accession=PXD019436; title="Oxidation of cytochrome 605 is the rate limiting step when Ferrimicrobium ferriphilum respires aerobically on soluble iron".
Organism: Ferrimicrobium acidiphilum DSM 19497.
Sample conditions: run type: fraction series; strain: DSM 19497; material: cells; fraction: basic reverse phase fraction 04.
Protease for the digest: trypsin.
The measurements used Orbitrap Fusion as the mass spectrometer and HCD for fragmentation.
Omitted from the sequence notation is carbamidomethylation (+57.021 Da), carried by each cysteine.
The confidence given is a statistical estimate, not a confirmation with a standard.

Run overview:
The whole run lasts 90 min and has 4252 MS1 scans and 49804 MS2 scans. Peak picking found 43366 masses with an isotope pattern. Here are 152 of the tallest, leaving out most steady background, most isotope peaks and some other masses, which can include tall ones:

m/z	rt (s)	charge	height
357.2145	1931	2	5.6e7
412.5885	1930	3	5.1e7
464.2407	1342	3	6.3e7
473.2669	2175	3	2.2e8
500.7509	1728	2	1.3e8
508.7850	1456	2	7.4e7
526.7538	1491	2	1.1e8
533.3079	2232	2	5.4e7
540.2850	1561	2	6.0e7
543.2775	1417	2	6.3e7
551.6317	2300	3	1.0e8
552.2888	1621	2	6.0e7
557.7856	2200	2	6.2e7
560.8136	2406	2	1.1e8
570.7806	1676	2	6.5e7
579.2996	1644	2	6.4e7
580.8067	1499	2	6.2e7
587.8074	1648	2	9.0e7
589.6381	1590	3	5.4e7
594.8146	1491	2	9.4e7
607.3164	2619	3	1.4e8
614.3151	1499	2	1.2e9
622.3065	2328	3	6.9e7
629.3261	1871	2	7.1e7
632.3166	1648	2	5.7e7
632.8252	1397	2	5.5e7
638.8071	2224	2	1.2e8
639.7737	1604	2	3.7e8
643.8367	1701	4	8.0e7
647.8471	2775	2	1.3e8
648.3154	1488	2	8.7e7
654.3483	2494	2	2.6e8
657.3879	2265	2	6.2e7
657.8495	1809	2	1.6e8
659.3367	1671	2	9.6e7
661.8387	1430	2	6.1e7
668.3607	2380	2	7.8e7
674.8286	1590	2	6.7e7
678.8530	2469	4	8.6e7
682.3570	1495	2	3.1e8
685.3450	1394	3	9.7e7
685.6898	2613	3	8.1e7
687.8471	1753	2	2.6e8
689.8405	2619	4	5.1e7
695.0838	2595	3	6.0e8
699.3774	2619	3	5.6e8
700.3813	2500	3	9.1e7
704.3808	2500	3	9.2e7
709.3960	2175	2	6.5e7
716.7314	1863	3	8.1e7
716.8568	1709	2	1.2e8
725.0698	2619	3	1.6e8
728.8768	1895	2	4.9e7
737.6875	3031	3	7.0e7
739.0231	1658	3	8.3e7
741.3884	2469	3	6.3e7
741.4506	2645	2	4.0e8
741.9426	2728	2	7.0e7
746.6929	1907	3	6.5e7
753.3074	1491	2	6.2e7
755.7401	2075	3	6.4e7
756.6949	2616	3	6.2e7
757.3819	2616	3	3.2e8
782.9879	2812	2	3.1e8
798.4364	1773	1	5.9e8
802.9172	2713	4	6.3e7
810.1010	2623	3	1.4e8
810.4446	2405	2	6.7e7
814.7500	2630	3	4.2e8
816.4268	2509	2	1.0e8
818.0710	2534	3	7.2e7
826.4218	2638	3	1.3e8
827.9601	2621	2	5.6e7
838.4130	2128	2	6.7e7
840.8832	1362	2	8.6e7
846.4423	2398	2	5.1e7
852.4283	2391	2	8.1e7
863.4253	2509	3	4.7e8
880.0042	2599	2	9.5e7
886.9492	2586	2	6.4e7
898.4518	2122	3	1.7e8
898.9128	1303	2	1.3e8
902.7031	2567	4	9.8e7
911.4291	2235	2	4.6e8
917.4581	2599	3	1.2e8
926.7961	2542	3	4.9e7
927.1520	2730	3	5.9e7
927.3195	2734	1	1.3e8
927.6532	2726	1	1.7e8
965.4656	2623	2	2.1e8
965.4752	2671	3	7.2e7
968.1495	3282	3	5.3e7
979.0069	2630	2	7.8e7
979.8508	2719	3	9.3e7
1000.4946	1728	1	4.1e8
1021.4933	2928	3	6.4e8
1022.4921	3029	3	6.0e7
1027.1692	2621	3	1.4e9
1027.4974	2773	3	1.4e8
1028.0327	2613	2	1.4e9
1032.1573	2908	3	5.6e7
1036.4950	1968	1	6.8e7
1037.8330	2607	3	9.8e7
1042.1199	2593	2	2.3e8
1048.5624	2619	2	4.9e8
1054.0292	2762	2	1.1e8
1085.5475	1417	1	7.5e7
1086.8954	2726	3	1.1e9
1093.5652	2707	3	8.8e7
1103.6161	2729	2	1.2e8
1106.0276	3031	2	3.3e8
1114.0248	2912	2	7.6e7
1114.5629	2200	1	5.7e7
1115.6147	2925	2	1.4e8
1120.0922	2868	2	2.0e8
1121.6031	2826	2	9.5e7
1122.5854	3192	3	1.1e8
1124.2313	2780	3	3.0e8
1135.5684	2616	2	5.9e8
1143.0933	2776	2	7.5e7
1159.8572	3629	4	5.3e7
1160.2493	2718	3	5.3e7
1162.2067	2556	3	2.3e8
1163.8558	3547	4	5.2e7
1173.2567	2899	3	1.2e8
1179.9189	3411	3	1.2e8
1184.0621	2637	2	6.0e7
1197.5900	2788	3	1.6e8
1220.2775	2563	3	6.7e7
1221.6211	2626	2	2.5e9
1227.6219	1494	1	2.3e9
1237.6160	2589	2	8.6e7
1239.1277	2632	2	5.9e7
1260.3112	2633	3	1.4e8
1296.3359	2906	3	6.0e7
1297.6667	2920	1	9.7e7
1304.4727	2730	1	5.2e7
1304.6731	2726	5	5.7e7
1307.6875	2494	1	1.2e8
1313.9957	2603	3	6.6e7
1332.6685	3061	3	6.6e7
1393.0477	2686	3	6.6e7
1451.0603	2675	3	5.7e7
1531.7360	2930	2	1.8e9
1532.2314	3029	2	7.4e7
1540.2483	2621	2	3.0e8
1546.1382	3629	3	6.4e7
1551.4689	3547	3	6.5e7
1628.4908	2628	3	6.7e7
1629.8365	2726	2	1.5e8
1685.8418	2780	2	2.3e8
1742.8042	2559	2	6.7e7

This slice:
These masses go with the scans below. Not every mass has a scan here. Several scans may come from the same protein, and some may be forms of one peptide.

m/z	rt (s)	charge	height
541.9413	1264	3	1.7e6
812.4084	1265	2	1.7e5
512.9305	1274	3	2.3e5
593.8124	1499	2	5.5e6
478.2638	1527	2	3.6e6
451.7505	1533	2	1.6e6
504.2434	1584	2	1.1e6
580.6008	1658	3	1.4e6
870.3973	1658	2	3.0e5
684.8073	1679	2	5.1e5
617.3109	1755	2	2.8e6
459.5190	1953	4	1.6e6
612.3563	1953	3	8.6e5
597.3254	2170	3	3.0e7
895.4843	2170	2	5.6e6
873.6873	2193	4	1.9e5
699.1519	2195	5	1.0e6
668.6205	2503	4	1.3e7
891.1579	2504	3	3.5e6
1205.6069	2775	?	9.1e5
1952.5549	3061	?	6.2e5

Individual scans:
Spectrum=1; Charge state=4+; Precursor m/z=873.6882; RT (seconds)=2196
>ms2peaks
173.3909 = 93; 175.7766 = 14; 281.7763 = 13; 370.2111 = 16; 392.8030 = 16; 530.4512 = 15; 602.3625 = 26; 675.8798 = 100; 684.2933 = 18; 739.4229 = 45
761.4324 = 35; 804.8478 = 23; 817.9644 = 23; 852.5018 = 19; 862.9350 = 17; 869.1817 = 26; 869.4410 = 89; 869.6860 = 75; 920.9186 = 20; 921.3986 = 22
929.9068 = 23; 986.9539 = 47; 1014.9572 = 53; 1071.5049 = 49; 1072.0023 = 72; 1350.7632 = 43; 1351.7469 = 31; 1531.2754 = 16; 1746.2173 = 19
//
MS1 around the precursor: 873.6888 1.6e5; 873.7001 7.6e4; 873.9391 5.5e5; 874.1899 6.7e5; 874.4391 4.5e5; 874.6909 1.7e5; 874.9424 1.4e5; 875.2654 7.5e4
Explained peaks: 675.8798 (y13^2), 869.4410 (prec-NH3^4), 869.6860 (prec-NH3^4 13C), 1072.0023 (b18^2 13C), 1014.9572 (b17^2), 1071.5049 (b18^2), 739.4229 (y6), 1350.7632 (y13), 869.1817 (prec-H2O^4), 602.3625 (y5), 929.9068 (b15^2), 804.8478 (b13^2), 921.3986 (b15-NH3^2), 852.5018 (y7), 370.2111 (y6^2)
ID: VGTFCFNHHEHLESYLGIPASGSVIHTLNVR
Certainty: low
From: Long-chain-fatty-acid--CoA ligase (FEAC_23600, A0A0D8FRX7), if the peptide is right

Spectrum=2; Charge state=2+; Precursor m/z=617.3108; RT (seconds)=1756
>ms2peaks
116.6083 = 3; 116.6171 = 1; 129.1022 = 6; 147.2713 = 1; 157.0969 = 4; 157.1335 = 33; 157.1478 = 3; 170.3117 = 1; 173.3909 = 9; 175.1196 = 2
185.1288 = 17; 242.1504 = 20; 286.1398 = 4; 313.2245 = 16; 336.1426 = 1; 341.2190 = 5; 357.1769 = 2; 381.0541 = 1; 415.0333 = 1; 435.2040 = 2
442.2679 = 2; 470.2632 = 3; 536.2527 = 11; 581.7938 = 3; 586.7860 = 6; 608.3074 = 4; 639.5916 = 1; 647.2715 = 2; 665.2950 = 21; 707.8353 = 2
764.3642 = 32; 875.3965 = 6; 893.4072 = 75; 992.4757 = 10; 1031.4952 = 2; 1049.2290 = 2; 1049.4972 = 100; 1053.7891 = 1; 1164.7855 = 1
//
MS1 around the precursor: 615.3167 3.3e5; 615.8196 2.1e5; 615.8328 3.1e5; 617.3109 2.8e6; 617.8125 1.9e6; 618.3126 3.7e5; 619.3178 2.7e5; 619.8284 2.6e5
Explained peaks: 1049.4972 (y9), 893.4072 (y7), 157.1335 (a2), 764.3642 (y6), 665.2950 (y5), 242.1504 (b3), 185.1288 (b2), 313.2245 (a4), 536.2527 (y4), 992.4757 (y8), 875.3965 (y7-H2O), 129.1022 (internal GV-CO), 341.2190 (b4), 286.1398 (internal GVE), 608.3074 (prec-H2O^2), 157.0969 (internal GV), 581.7938 (y10^2), 470.2632 (b5), 435.2040 (y3), 442.2679 (a5), 1031.4952 (y9-H2O), 175.1196 (y1)
ID: AIGVEVETMER
Certainty: very high
From: DL-methionine transporter ATP-binding subunit (FEAC_07280, A0A0D8FWE3)

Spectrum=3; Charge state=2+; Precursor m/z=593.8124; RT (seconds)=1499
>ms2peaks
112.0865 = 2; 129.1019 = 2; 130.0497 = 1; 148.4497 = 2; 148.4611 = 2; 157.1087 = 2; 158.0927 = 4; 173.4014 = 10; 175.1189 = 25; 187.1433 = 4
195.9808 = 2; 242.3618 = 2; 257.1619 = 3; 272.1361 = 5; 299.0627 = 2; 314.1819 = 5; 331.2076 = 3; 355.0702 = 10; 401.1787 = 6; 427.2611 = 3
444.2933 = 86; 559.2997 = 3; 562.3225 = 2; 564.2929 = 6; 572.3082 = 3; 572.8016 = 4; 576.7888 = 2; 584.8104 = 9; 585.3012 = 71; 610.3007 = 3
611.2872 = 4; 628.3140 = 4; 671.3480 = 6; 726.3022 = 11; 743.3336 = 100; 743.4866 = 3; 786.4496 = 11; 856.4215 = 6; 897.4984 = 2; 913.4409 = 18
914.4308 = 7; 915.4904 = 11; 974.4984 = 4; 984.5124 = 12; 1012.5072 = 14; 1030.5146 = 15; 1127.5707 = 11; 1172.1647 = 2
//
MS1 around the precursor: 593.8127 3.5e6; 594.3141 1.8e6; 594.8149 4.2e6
Explained peaks: 743.3336 (b6), 444.2933 (y4), 585.3012 (prec-NH3^2), 175.1189 (y1), 913.4409 (b8), 1030.5146 (y9), 1012.5072 (b9), 984.5124 (a9), 915.4904 (y8), 786.4496 (y7), 726.3022 (b6-NH3), 584.8104 (prec-H2O^2), 856.4215 (b7), 401.1787 (b3), 272.1361 (b2), 314.1819 (y3-NH3), 158.0927 (y1-NH3), 331.2076 (y3), 257.1619 (y2-NH3), 610.3007 (b5-H2O), 157.1087 (y1-H2O), 112.0865 (imm R-NH3)
ID: RDELNDLGVR
Certainty: very high
From: Isoprenyl transferase (FEAC_22620, A0A0D8FRS3)

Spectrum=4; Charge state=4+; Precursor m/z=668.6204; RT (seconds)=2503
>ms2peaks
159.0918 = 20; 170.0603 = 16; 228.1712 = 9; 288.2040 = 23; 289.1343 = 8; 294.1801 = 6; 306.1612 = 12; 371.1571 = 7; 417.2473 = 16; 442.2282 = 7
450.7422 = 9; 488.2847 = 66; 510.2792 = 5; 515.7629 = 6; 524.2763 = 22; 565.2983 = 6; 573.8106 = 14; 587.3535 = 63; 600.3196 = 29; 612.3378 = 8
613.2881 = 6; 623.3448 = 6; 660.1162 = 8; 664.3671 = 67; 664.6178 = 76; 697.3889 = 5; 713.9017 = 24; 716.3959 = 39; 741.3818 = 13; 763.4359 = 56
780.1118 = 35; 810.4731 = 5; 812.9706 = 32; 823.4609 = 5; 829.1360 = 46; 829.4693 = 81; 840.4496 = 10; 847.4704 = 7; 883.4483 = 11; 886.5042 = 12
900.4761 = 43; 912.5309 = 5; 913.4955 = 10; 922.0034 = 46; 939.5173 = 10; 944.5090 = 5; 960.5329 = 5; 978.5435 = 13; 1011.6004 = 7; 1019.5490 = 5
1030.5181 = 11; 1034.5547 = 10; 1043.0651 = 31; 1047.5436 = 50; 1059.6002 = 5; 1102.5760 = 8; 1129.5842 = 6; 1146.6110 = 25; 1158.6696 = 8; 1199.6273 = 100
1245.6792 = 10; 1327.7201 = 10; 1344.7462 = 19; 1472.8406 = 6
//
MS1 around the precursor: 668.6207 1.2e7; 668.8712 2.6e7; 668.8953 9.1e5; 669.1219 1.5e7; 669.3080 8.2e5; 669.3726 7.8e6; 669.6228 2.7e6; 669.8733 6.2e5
Explained peaks: 1199.6273 (y11), 829.4693 (y22^3 13C), 664.3671 (y12^2), 488.2847 (y4), 587.3535 (y5), 763.4359 (y14^2), 1047.5436 (b8), 829.1360 (y22^3), 922.0034 (b16^2), 900.4761 (b7), 716.3959 (y6), 780.1118 (y21^3), 812.9706 (y15^2), 1043.0651 (b18^2), 600.3196 (y11^2), 1146.6110 (b9), 713.9017 (y13^2), 288.2040 (y2), 524.2763 (b8^2), 159.0918 (imm W), 1344.7462 (b11), 417.2473 (y3), 573.8106 (b9^2), 978.5435 (b17^2), 306.1612 (a2), 886.5042 (y16^2), 1030.5181 (b8-NH3), 883.4483 (b7-NH3), 1034.5547 (b18-NH3^2), 1245.6792 (b10), 1327.7201 (y12), 913.4955 (b16-NH3^2), 228.1712 (internal VK), 450.7422 (b7^2), 1102.5760 (y10), 371.1571 (internal PGTD), 442.2282 (b7-NH3^2), 565.2983 (b9-NH3^2), 1129.5842 (b9-NH3), 613.2881 (internal PGTDLE), 1472.8406 (b12), 294.1801 (y5^2), 515.7629 (b8-NH3^2), 623.3448 (b10^2), 944.5090 (y8), 1019.5490 (a8)
ID: WFERPLAFVVVKPGTDLEVAELR
Certainty: very high
From: Long-chain-fatty-acid--CoA ligase (FEAC_23600, A0A0D8FRX7)

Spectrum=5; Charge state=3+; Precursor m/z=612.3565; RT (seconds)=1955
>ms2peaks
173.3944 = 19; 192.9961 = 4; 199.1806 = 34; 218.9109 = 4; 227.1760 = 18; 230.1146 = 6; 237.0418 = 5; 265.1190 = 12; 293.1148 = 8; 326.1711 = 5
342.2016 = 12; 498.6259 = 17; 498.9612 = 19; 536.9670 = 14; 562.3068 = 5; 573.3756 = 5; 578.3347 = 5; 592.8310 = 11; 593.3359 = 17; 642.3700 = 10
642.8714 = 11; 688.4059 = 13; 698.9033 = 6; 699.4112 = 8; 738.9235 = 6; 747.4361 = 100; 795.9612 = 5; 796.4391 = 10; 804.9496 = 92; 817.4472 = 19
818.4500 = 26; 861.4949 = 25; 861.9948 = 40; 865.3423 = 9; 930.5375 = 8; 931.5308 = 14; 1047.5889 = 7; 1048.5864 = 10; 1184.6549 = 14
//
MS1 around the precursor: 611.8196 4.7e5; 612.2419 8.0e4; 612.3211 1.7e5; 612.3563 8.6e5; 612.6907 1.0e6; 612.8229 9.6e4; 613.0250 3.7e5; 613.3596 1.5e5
Explained peaks: 747.4361 (y13^2), 804.9496 (y14^2), 861.9948 (y15^2 13C), 199.1806 (a2), 861.4949 (y15^2), 817.4472 (y7-NH3), 498.9612 (y13^3 13C), 227.1760 (b2), 498.6259 (y13^3), 1184.6549 (y10), 536.9670 (y14^3), 342.2016 (b3), 592.8310 (y10^2), 642.8714 (y11^2 13C), 642.3700 (y11^2), 796.4391 (y14-NH3^2), 699.4112 (y12^2 13C), 1047.5889 (y9), 698.9033 (y12^2), 738.9235 (y13-NH3^2), 326.1711 (internal LDP)
ID: ILDPLVHNVTRPLGYK
Certainty: high
From: Glucose-6-phosphate 1-dehydrogenase (zwf2, A0A0D8FTF9)

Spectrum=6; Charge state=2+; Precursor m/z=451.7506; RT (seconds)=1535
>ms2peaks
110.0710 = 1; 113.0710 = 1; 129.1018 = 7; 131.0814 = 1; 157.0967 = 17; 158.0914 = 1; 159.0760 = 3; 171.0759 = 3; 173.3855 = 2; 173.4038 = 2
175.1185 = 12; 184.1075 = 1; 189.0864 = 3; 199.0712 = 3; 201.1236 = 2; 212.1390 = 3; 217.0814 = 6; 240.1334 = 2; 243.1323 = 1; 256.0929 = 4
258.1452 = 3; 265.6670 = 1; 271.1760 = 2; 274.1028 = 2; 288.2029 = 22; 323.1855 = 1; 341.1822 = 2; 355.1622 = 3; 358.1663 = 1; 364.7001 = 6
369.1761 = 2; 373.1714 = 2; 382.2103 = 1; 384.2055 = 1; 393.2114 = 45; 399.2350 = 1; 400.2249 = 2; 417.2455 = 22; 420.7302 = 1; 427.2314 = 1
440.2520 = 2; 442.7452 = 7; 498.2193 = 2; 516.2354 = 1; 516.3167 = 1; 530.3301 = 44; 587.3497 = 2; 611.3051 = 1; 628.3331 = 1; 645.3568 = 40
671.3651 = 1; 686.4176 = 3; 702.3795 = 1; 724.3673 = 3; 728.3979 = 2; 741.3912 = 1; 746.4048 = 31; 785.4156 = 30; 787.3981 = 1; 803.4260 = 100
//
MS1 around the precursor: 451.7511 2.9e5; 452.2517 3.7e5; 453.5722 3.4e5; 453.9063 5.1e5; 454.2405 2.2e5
Explained peaks: 803.4260 (y7), 393.2114 (y7-H2O^2), 530.3301 (y4), 645.3568 (y5), 746.4048 (y6), 785.4156 (y7-H2O), 417.2455 (y3), 288.2029 (y2), 157.0967 (b2), 175.1185 (y1), 129.1018 (a2), 442.7452 (prec-H2O^2), 217.0814 (internal TD), 364.7001 (y6-H2O^2), 256.0929 (internal GTD-H2O), 189.0864 (internal TD-CO), 355.1622 (b4-H2O), 258.1452 (b3), 159.0760 (internal GT), 199.0712 (internal TD-H2O), 373.1714 (b4), 274.1028 (internal GTD), 271.1760 (y2-NH3), 728.3979 (y6-H2O), 240.1334 (b3-H2O), 399.2350 (y3-H2O), 158.0914 (y1-NH3), 131.0814 (internal GT-CO), 265.6670 (y4^2), 323.1855 (y5^2), 243.1323 (internal IE), 628.3331 (y5-NH3)
ID: VGTDIELR
Certainty: very high
From: Riboflavin biosynthesis protein RibD (ribD2, A0A0D8FST3)

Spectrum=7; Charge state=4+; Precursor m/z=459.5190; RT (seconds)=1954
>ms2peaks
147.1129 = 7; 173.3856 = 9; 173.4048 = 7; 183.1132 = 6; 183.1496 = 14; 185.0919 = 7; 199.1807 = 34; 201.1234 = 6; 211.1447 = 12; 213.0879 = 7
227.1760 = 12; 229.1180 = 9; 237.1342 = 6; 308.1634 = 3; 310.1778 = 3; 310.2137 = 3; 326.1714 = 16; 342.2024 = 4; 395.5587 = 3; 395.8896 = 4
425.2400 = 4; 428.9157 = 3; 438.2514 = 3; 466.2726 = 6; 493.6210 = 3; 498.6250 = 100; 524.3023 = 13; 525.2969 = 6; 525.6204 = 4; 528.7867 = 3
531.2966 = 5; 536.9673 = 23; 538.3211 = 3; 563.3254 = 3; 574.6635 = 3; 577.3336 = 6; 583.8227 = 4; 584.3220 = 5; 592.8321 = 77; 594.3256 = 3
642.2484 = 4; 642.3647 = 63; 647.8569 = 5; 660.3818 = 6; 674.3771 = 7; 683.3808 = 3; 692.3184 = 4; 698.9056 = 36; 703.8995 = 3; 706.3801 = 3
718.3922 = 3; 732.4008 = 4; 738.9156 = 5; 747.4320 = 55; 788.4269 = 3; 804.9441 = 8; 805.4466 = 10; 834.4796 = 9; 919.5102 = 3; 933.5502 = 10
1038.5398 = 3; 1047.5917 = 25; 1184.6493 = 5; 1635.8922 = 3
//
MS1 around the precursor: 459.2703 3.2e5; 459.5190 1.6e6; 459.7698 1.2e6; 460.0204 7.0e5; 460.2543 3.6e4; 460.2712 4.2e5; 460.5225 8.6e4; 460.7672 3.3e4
The same neutral mass as scan 5, at another charge and at about the same time. Recurring here: scan 5's y10, y10^2, y11^2, y12^2, y13^2, y13^3, y14^2 and y14^3.
Explained peaks: 498.6250 (y13^3), 592.8321 (y10^2), 642.3647 (y11^2), 747.4320 (y13^2), 698.9056 (y12^2), 199.1807 (a2), 1047.5917 (y9), 536.9673 (y14^3), 326.1714 (internal LDP), 183.1496 (internal PL-CO), 524.3023 (y9^2), 211.1447 (internal PL), 227.1760 (b2), 805.4466 (y14^2 13C), 933.5502 (y8), 834.4796 (y7), 229.1180 (internal LD), 804.9441 (y14^2), 185.0919 (internal DP-CO), 147.1129 (y1), 213.0879 (internal DP), 237.1342 (internal VH), 660.3818 (internal PLVHNV), 183.1132 (internal VT-H2O), 466.2726 (y12^3), 201.1234 (internal VT), 577.3336 (y5), 1184.6493 (y10), 584.3220 (y10-NH3^2), 738.9156 (y13-NH3^2), 425.2400 (internal DPLV), 342.2024 (b3), 395.8896 (y10^3 13C), 583.8227 (y10-H2O^2), 310.2137 (internal PLV), 395.5587 (y10^3), 310.1778 (y2), 574.6635 (y15^3)
ID: ILDPLVHNVTRPLGYK
Certainty: very high
From: Glucose-6-phosphate 1-dehydrogenase (zwf2, A0A0D8FTF9)

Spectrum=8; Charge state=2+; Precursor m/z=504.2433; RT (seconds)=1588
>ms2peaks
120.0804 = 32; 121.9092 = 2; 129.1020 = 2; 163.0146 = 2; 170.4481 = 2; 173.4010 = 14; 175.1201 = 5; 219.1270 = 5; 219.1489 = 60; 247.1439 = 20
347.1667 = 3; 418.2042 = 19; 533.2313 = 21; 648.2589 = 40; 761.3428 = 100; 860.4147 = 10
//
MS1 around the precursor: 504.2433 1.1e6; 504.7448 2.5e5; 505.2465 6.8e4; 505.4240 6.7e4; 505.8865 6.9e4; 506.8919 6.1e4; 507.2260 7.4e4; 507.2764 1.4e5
Explained peaks: 761.3428 (y7), 219.1489 (a2), 648.2589 (y6), 120.0804 (imm F), 533.2313 (y5), 247.1439 (b2), 418.2042 (y4), 860.4147 (y8), 175.1201 (y1), 347.1667 (y3)
ID: FVIDDAGDR
Certainty: very high
From: Long-chain-fatty-acid--CoA ligase (FEAC_23600, A0A0D8FRX7)

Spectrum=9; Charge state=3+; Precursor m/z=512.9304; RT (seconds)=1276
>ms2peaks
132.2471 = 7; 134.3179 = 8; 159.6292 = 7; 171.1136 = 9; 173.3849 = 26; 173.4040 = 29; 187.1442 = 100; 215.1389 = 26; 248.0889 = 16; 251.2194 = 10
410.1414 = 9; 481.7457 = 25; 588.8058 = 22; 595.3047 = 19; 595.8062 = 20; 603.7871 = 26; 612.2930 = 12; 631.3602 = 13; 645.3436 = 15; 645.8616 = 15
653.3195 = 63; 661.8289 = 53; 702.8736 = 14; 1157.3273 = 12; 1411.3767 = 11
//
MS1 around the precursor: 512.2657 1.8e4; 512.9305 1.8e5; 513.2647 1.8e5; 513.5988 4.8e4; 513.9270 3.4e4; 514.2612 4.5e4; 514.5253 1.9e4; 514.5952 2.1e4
Explained peaks: 187.1442 (a2), 653.3195 (y12-NH3^2), 661.8289 (y12^2), 215.1389 (b2), 603.7871 (y11-NH3^2), 588.8058 (b11^2), 248.0889 (y2), 645.3436 (b12^2), 612.2930 (y11^2), 171.1136 (internal VA)
ID: TIVAEGHRPSQIND
Certainty: high
From: Isoprenyl transferase (FEAC_22620, A0A0D8FRS3)

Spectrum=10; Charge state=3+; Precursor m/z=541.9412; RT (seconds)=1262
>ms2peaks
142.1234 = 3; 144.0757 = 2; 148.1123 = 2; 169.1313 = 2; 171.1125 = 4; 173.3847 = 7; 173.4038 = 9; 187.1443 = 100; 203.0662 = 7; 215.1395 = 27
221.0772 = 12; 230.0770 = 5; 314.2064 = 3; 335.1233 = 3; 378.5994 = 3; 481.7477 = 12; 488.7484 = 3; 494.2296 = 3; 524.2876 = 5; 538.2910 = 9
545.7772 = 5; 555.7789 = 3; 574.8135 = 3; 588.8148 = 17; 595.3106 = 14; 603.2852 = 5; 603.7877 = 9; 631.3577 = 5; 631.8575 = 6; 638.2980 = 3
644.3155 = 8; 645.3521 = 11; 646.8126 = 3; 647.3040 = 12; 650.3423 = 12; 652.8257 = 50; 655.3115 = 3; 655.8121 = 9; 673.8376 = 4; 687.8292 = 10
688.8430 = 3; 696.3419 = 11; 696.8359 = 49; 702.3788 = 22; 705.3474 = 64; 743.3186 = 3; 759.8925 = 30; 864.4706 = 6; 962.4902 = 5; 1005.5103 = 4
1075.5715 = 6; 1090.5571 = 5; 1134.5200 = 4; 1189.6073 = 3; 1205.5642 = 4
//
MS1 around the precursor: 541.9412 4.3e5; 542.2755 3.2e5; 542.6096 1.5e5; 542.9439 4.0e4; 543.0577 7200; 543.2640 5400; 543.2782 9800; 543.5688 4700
Relative to scan 9, the neutral mass is about 87.03 Da heavier. Shared peaks include that scan's b2, b11^2 and b12^2. Moved by the same mass, divided by the ion's charge: that scan's y2 to 335.1233 (y3 here), y11^2 to 655.8121 (y12^2 here), y12^2 to 705.3474 (y13^2 here).
Explained peaks: 187.1443 (a2), 705.3474 (y13^2), 696.8359 (y13-NH3^2), 759.8925 (b14^2), 215.1395 (b2), 702.3788 (b13^2), 588.8148 (b11^2), 221.0772 (y2), 647.3040 (y12-NH3^2), 696.3419 (y13-H2O^2), 645.3521 (b12^2), 655.8121 (y12^2), 203.0662 (y2-H2O), 864.4706 (b8), 230.0770 (internal ND), 171.1125 (internal VA), 743.3186 (y7-NH3), 555.7789 (y10^2), 646.8126 (y12-H2O^2), 655.3115 (internal PSQIND), 314.2064 (b3), 335.1233 (y3)
ID: TIVAEGHRPSQINDS
Certainty: very high
From: Isoprenyl transferase (FEAC_22620, A0A0D8FRS3)

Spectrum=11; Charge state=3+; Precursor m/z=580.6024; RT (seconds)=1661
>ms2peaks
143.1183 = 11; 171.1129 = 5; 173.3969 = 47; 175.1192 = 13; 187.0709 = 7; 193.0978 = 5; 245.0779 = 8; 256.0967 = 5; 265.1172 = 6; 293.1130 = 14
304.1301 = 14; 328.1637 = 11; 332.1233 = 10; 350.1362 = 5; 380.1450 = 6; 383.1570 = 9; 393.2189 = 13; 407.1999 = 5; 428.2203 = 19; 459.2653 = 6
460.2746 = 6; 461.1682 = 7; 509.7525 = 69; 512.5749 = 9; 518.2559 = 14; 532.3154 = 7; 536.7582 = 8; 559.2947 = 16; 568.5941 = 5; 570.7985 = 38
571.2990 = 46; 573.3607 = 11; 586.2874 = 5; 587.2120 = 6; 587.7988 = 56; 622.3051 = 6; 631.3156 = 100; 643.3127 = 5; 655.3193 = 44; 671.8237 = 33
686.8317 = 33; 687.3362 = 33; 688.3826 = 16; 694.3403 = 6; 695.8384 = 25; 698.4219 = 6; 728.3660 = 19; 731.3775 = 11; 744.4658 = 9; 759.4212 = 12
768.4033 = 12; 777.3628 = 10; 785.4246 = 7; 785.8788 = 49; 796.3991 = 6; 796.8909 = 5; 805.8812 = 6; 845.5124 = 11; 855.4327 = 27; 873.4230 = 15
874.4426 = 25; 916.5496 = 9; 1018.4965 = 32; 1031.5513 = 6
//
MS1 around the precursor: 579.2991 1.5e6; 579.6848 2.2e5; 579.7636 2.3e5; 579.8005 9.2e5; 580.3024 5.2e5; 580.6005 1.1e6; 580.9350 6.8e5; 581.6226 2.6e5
Explained peaks: 631.3156 (y11^2), 509.7525 (y8^2), 587.7988 (y10^2), 655.3193 (y5), 687.3362 (y12-H2O^2 13C), 686.8317 (y12-H2O^2), 1018.4965 (y8), 855.4327 (y7), 695.8384 (y12^2), 428.2203 (y7^2), 559.2947 (y9^2), 293.1130 (internal YQ(deam)), 518.2559 (y4), 175.1192 (y1), 768.4033 (y6), 328.1637 (y5^2), 332.1233 (b3-H2O), 777.3628 (y13^2), 461.1682 (b4-H2O), 187.0709 (b2), 380.1450 (internal YQ(deam)S), 805.8812 (y14^2), 622.3051 (y11-H2O^2), 265.1172 (internal YQ(deam)-CO), 350.1362 (b3)
ID: EGYQ(deam)SGVYSIHEVDR
Certainty: very high
From: Long-chain-fatty-acid--CoA ligase (FEAC_23600, A0A0D8FRX7)

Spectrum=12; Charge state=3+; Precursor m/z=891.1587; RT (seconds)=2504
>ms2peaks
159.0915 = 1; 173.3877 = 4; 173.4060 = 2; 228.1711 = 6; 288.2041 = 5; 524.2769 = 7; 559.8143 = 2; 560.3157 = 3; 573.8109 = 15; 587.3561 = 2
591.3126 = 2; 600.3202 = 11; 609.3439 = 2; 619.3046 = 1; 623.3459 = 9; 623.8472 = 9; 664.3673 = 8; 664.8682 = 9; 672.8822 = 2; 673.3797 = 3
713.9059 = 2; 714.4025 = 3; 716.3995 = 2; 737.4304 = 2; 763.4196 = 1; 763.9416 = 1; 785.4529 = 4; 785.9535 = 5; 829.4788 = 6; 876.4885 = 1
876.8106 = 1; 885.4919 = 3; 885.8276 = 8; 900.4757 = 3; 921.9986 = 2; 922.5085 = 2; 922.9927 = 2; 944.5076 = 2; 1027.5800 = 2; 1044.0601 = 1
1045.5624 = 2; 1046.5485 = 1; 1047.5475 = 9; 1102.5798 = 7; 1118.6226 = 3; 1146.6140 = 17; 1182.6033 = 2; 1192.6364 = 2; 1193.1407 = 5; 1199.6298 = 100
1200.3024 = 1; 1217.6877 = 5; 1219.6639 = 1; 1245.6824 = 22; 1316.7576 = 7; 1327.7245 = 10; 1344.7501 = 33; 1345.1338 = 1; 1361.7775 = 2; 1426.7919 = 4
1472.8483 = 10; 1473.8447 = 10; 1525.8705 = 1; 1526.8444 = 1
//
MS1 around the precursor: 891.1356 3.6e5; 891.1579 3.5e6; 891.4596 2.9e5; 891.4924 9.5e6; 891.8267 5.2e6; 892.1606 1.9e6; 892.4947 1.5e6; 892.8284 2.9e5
The same neutral mass as scan 4, at another charge and at about the same time. The peaks in common include scan 4's y6, y8, y10, y11, y11^2, y12, y12^2 and y13^2.
Explained peaks: 1199.6298 (y11), 1344.7501 (b11), 1245.6824 (b10), 1146.6140 (b9), 573.8109 (b9^2), 600.3202 (y11^2), 1327.7245 (y12), 1473.8447 (b12 13C), 1472.8483 (b12), 623.8472 (b10^2 13C), 623.3459 (b10^2), 664.8682 (y12^2 13C), 1047.5475 (b8), 664.3673 (y12^2), 885.8276 (prec-NH3^3 13C), 524.2769 (b8^2), 1102.5798 (y10), 1316.7576 (a11), 829.4788 (y7), 228.1711 (internal VK), 1193.1407 (b21^2 13C), 288.2041 (y2), 785.9535 (b13^2 13C), 1217.6877 (a10), 1426.7919 (y13), 785.4529 (b13^2), 900.4757 (b7), 714.4025 (y13^2 13C), 885.4919 (prec-NH3^3), 1118.6226 (a9), 1192.6364 (b21^2), 922.5085 (b16^2 13C), 587.3561 (y5), 713.9059 (y13^2), 1045.5624 (y9), 1182.6033 (y11-NH3), 944.5076 (y8), 672.8822 (b11^2), 716.3995 (y6), 591.3126 (y11-H2O^2), 921.9986 (b16^2), 619.3046 (b4), 1525.8705 (y14), 159.0915 (imm W)
ID: WFERPLAFVVVKPGTDLEVAELR
Certainty: very high
From: Long-chain-fatty-acid--CoA ligase (FEAC_23600, A0A0D8FRX7)

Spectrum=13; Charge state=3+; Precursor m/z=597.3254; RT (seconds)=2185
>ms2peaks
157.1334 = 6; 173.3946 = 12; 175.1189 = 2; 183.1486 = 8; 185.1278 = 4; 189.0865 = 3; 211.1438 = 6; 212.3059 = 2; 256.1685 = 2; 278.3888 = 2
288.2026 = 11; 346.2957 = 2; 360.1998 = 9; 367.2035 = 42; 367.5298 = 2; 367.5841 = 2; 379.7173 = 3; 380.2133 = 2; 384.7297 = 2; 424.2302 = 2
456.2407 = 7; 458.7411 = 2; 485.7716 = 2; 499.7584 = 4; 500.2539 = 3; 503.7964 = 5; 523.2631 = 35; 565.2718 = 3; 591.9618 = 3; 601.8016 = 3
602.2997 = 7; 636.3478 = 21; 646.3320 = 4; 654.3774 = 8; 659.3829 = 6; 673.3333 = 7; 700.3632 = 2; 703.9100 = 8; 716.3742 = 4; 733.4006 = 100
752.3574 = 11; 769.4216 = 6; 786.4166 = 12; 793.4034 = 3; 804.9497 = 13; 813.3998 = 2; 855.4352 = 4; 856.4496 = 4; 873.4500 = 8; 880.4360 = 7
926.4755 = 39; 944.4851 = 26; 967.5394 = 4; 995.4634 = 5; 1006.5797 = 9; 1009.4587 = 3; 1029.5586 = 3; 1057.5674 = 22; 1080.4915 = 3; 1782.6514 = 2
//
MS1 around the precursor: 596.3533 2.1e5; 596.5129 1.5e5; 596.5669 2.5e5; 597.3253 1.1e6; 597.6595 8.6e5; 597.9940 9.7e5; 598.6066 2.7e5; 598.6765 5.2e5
Explained peaks: 733.4006 (y6), 367.2035 (y6^2), 926.4755 (b9-H2O), 523.2631 (y4), 944.4851 (b9), 1057.5674 (b10), 636.3478 (y5), 786.4166 (b7), 360.1998 (y3), 873.4500 (b8), 183.1486 (internal LP-CO), 673.3333 (b6), 602.2997 (b5), 211.1438 (internal LP), 157.1334 (internal AI-CO), 855.4352 (b8-H2O), 185.1278 (internal AI), 716.3742 (y6-NH3), 189.0865 (b2), 175.1189 (y1)
ID: STYLHAISALPLYGQR
Certainty: very high
From: Long-chain-fatty-acid--CoA ligase (FEAC_23600, A0A0D8FRX7)

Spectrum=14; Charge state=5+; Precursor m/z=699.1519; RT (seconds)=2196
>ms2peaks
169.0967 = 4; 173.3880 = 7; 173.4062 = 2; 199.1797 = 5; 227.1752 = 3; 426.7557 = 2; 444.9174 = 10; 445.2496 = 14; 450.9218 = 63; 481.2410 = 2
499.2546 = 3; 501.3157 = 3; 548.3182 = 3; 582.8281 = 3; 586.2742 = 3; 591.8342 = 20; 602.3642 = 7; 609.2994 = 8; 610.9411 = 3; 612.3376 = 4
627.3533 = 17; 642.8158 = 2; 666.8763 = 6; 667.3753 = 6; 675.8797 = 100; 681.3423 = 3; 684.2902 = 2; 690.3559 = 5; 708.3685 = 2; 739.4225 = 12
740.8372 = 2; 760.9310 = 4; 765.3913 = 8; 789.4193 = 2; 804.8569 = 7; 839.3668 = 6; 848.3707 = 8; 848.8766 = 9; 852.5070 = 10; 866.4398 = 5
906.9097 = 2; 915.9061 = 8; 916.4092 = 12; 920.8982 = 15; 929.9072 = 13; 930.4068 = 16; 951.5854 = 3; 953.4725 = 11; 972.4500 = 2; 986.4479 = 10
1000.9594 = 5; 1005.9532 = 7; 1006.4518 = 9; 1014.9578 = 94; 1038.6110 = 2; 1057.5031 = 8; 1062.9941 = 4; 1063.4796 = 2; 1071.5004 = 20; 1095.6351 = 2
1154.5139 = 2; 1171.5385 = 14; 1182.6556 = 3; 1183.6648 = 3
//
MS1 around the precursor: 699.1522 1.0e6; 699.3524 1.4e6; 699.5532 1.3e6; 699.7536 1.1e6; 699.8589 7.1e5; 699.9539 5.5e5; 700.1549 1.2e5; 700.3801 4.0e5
Explained peaks: 675.8797 (y13^2), 1014.9578 (b17^2), 450.9218 (y13^3), 1071.5004 (b18^2), 591.8342 (y11^2), 627.3533 (y12^2), 930.4068 (b15^2 13C), 920.8982 (b15-H2O^2), 929.9072 (b15^2), 739.4225 (y6), 986.4479 (b16^2), 852.5070 (y7), 1006.4518 (b17-NH3^2), 848.8766 (b14^2 13C), 848.3707 (b14^2), 602.3642 (y5), 804.8569 (b13^2), 1005.9532 (b17-H2O^2), 667.3753 (y13-H2O^2 13C), 839.3668 (b14-H2O^2), 666.8763 (y13-H2O^2), 169.0967 (internal PA), 760.9310 (y15^2), 1062.9941 (b18-NH3^2), 548.3182 (y10^2), 501.3157 (y4), 499.2546 (internal PASGSV), 582.8281 (y11-H2O^2), 1183.6648 (y11 13C), 1182.6556 (y11), 426.7557 (y7^2), 1095.6351 (y10), 1038.6110 (y9)
ID: VGTFCFNHHEHLESYLGIPASGSVIHTLNVR
Certainty: very high
From: Long-chain-fatty-acid--CoA ligase (FEAC_23600, A0A0D8FRX7)

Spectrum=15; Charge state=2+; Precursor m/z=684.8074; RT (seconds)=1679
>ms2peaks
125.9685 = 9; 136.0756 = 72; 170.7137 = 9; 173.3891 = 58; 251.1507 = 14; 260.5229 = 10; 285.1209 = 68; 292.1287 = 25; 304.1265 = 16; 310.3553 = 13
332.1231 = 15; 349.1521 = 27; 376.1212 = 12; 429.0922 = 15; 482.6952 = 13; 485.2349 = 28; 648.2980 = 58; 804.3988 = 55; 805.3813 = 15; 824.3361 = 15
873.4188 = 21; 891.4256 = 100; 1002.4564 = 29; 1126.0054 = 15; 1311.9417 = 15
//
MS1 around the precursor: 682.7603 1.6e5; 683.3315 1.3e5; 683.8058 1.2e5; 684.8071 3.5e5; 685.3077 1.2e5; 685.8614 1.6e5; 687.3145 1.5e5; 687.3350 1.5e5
Explained peaks: 891.4256 (y8), 136.0756 (imm Y), 285.1209 (y2), 648.2980 (y5), 804.3988 (y7), 1002.4564 (y9-NH3), 485.2349 (y4), 349.1521 (internal GYQ), 292.1287 (internal YQ), 873.4188 (y8-H2O), 332.1231 (b3-H2O), 251.1507 (internal IH)
ID: EGYQSGVYSIHE
Certainty: high
From: Long-chain-fatty-acid--CoA ligase (FEAC_23600, A0A0D8FRX7)

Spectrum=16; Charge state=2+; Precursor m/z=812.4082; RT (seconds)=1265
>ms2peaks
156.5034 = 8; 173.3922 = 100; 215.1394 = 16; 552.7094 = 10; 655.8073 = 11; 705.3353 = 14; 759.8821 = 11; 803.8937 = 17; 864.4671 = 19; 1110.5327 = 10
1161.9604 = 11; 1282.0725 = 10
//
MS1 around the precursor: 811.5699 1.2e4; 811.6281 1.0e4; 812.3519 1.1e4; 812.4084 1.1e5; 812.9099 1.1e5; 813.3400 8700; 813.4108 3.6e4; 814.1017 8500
Same neutral mass as scan 10, at another charge and at about the same time. Recurring here: that scan's b2, b8, b14^2, y12^2 and y13^2.
Explained peaks: 864.4671 (b8), 803.8937 (prec-NH3^2), 215.1394 (b2), 705.3353 (y13^2), 655.8073 (y12^2), 759.8821 (b14^2), 1110.5327 (y10)
ID: TIVAEGHRPSQINDS
Certainty: high
From: Isoprenyl transferase (FEAC_22620, A0A0D8FRS3)

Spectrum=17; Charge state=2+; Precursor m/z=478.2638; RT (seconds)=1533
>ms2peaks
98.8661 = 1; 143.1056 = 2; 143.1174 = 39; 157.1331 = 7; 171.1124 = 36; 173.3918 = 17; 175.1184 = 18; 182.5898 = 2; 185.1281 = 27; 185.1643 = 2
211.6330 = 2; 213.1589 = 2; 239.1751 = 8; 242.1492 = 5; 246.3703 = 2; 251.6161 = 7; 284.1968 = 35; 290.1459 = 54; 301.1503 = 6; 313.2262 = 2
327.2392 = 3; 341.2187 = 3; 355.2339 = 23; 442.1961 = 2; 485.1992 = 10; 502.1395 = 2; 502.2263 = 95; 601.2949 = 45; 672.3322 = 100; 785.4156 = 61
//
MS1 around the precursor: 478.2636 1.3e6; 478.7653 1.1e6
Explained peaks: 672.3322 (y6), 502.2263 (y4), 785.4156 (y7), 290.1459 (y2), 601.2949 (y5), 143.1174 (a2), 171.1124 (b2), 284.1968 (b3), 185.1281 (internal IA), 355.2339 (b4), 175.1184 (y1), 485.1992 (y4-NH3), 157.1331 (internal IA-CO), 251.6161 (y4^2), 301.1503 (y5^2), 327.2392 (a4), 185.1643 (internal VI-CO), 213.1589 (internal VI)
ID: AVIAVPDDR
Certainty: very high
From: Long-chain-fatty-acid--CoA ligase (FEAC_23600, A0A0D8FRX7)

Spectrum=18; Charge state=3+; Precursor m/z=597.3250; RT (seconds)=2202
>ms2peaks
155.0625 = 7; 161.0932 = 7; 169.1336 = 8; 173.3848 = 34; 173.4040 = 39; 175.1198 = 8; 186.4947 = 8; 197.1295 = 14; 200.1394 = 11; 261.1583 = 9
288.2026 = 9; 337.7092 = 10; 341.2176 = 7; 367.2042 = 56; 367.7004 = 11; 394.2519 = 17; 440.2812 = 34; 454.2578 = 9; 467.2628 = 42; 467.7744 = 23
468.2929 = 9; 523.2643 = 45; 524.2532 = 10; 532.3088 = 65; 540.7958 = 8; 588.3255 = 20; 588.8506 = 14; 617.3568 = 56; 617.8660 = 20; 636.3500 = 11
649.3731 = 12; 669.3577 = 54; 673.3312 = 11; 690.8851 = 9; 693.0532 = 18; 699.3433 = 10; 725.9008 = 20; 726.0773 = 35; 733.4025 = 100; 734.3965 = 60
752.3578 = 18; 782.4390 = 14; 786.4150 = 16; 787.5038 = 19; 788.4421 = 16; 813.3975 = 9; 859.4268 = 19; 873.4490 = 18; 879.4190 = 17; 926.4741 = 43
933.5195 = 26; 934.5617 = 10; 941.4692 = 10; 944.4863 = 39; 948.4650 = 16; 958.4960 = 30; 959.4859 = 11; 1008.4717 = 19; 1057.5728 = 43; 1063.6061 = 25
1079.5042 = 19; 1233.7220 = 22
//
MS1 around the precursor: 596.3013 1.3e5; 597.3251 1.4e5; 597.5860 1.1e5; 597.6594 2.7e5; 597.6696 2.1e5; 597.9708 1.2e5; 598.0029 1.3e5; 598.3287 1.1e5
The same precursor as scan 13 and at about the same time. Recurring here: scan 13's b8, b9, b10, y1, y4, y5, y6 and y6^2.
Explained peaks: 733.4025 (y6), 367.2042 (y6^2), 523.2643 (y4), 1057.5728 (b10), 926.4741 (b9-H2O), 944.4863 (b9), 873.4490 (b8), 786.4150 (b7), 673.3312 (b6), 636.3500 (y5), 175.1198 (y1), 161.0932 (a2)
ID: STYLHAISALPLYGQR
Certainty: very high
From: Long-chain-fatty-acid--CoA ligase (FEAC_23600, A0A0D8FRX7)

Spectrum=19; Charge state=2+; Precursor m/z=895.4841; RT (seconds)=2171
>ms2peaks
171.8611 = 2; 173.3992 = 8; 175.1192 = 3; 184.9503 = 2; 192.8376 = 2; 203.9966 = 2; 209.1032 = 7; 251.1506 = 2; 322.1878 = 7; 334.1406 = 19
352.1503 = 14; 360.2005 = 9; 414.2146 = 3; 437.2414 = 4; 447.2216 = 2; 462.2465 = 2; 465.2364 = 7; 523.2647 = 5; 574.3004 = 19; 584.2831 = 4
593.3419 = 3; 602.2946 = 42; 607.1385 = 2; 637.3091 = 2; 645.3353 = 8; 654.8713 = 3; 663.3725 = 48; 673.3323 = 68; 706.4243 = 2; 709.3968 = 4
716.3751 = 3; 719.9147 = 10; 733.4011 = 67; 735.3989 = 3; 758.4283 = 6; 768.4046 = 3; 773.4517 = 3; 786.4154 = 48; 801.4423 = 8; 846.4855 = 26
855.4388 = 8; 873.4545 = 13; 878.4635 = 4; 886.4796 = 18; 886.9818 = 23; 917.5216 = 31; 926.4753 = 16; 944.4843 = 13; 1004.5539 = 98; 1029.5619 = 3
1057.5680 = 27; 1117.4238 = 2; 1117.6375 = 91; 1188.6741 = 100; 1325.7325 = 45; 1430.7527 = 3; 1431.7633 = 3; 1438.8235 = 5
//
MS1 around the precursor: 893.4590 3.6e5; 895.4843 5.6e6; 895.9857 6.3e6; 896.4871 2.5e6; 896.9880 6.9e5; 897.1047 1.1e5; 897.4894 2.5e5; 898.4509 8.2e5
Same neutral mass as scan 18, at another charge. Shared peaks include scan 18's b6, b7, b8, b9, b10, y1, y4 and y6.
Explained peaks: 1188.6741 (y11), 1004.5539 (y9), 1117.6375 (y10), 673.3323 (b6), 733.4011 (y6), 786.4154 (b7), 663.3725 (y12^2), 1325.7325 (y12), 602.2946 (b5), 917.5216 (y8), 1057.5680 (b10), 846.4855 (y7), 886.9818 (prec-H2O^2 13C), 574.3004 (a5), 334.1406 (b3-H2O), 886.4796 (prec-H2O^2), 926.4753 (b9-H2O), 352.1503 (b3), 944.4843 (b9), 873.4545 (b8), 719.9147 (y13^2), 360.2005 (y3), 801.4423 (y14^2), 645.3353 (a6), 855.4388 (b8-H2O), 209.1032 (internal HA), 322.1878 (internal LHA), 465.2364 (b4), 523.2647 (y4), 1438.8235 (y13), 584.2831 (b5-H2O), 437.2414 (a4), 768.4046 (b7-H2O), 716.3751 (y6-NH3), 175.1192 (y1), 735.3989 (b14-H2O^2), 414.2146 (internal YLH), 447.2216 (b4-H2O), 251.1506 (internal LH)
ID: STYLHAISALPLYGQR
Certainty: very high
From: Long-chain-fatty-acid--CoA ligase (FEAC_23600, A0A0D8FRX7)

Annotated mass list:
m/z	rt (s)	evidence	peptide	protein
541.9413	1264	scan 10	TIVAEGHRPSQINDS	Isoprenyl transferase (A0A0D8FRS3)
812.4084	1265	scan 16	TIVAEGHRPSQINDS	Isoprenyl transferase (A0A0D8FRS3)
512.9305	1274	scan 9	TIVAEGHRPSQIND	Isoprenyl transferase (A0A0D8FRS3)
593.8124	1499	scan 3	RDELNDLGVR	Isoprenyl transferase (A0A0D8FRS3)
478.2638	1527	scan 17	AVIAVPDDR	Long-chain-fatty-acid--CoA ligase (A0A0D8FRX7)
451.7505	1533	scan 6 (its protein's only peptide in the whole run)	VGTDIELR	ribD2 (rests on one peptide)
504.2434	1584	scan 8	FVIDDAGDR	Long-chain-fatty-acid--CoA ligase (A0A0D8FRX7)
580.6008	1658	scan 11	EGYQ(deam)SGVYSIHEVDR	Long-chain-fatty-acid--CoA ligase (A0A0D8FRX7)
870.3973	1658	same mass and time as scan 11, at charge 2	EGYQ(deam)SGVYSIHEVDR	Long-chain-fatty-acid--CoA ligase (A0A0D8FRX7)
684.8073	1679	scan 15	EGYQSGVYSIHE	Long-chain-fatty-acid--CoA ligase (A0A0D8FRX7)
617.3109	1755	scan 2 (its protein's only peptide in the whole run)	AIGVEVETMER	DL-methionine transporter ATP-binding subunit (A0A0D8FWE3) (rests on one peptide)
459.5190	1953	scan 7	ILDPLVHNVTRPLGYK	zwf2
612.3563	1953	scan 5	ILDPLVHNVTRPLGYK	zwf2
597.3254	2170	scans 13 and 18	STYLHAISALPLYGQR	Long-chain-fatty-acid--CoA ligase (A0A0D8FRX7)
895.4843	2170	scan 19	STYLHAISALPLYGQR	Long-chain-fatty-acid--CoA ligase (A0A0D8FRX7)
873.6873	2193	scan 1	VGTFCFNHHEHLESYLGIPASGSVIHTLNVR (uncertain)	Long-chain-fatty-acid--CoA ligase (A0A0D8FRX7), if the peptide is right
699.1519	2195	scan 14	VGTFCFNHHEHLESYLGIPASGSVIHTLNVR	Long-chain-fatty-acid--CoA ligase (A0A0D8FRX7)
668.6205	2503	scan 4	WFERPLAFVVVKPGTDLEVAELR	Long-chain-fatty-acid--CoA ligase (A0A0D8FRX7)
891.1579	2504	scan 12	WFERPLAFVVVKPGTDLEVAELR	Long-chain-fatty-acid--CoA ligase (A0A0D8FRX7)
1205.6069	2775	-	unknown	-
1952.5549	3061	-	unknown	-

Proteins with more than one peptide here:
- Scans 3, 9, 10 and 16: 3 peptides of Isoprenyl transferase (FEAC_22620, A0A0D8FRS3). These scans cover residues 90-99 and 151-165 of its 242 residues.
- Scans 4, 8, 11, 12, 13, 14, 15, 17, 18 and 19: 7 peptides of Long-chain-fatty-acid--CoA ligase (FEAC_23600, A0A0D8FRX7). These scans cover residues 68-98, 106-114, 206-221, 470-501 and 538-552 of its 557 residues. Scan 1 may belong here too.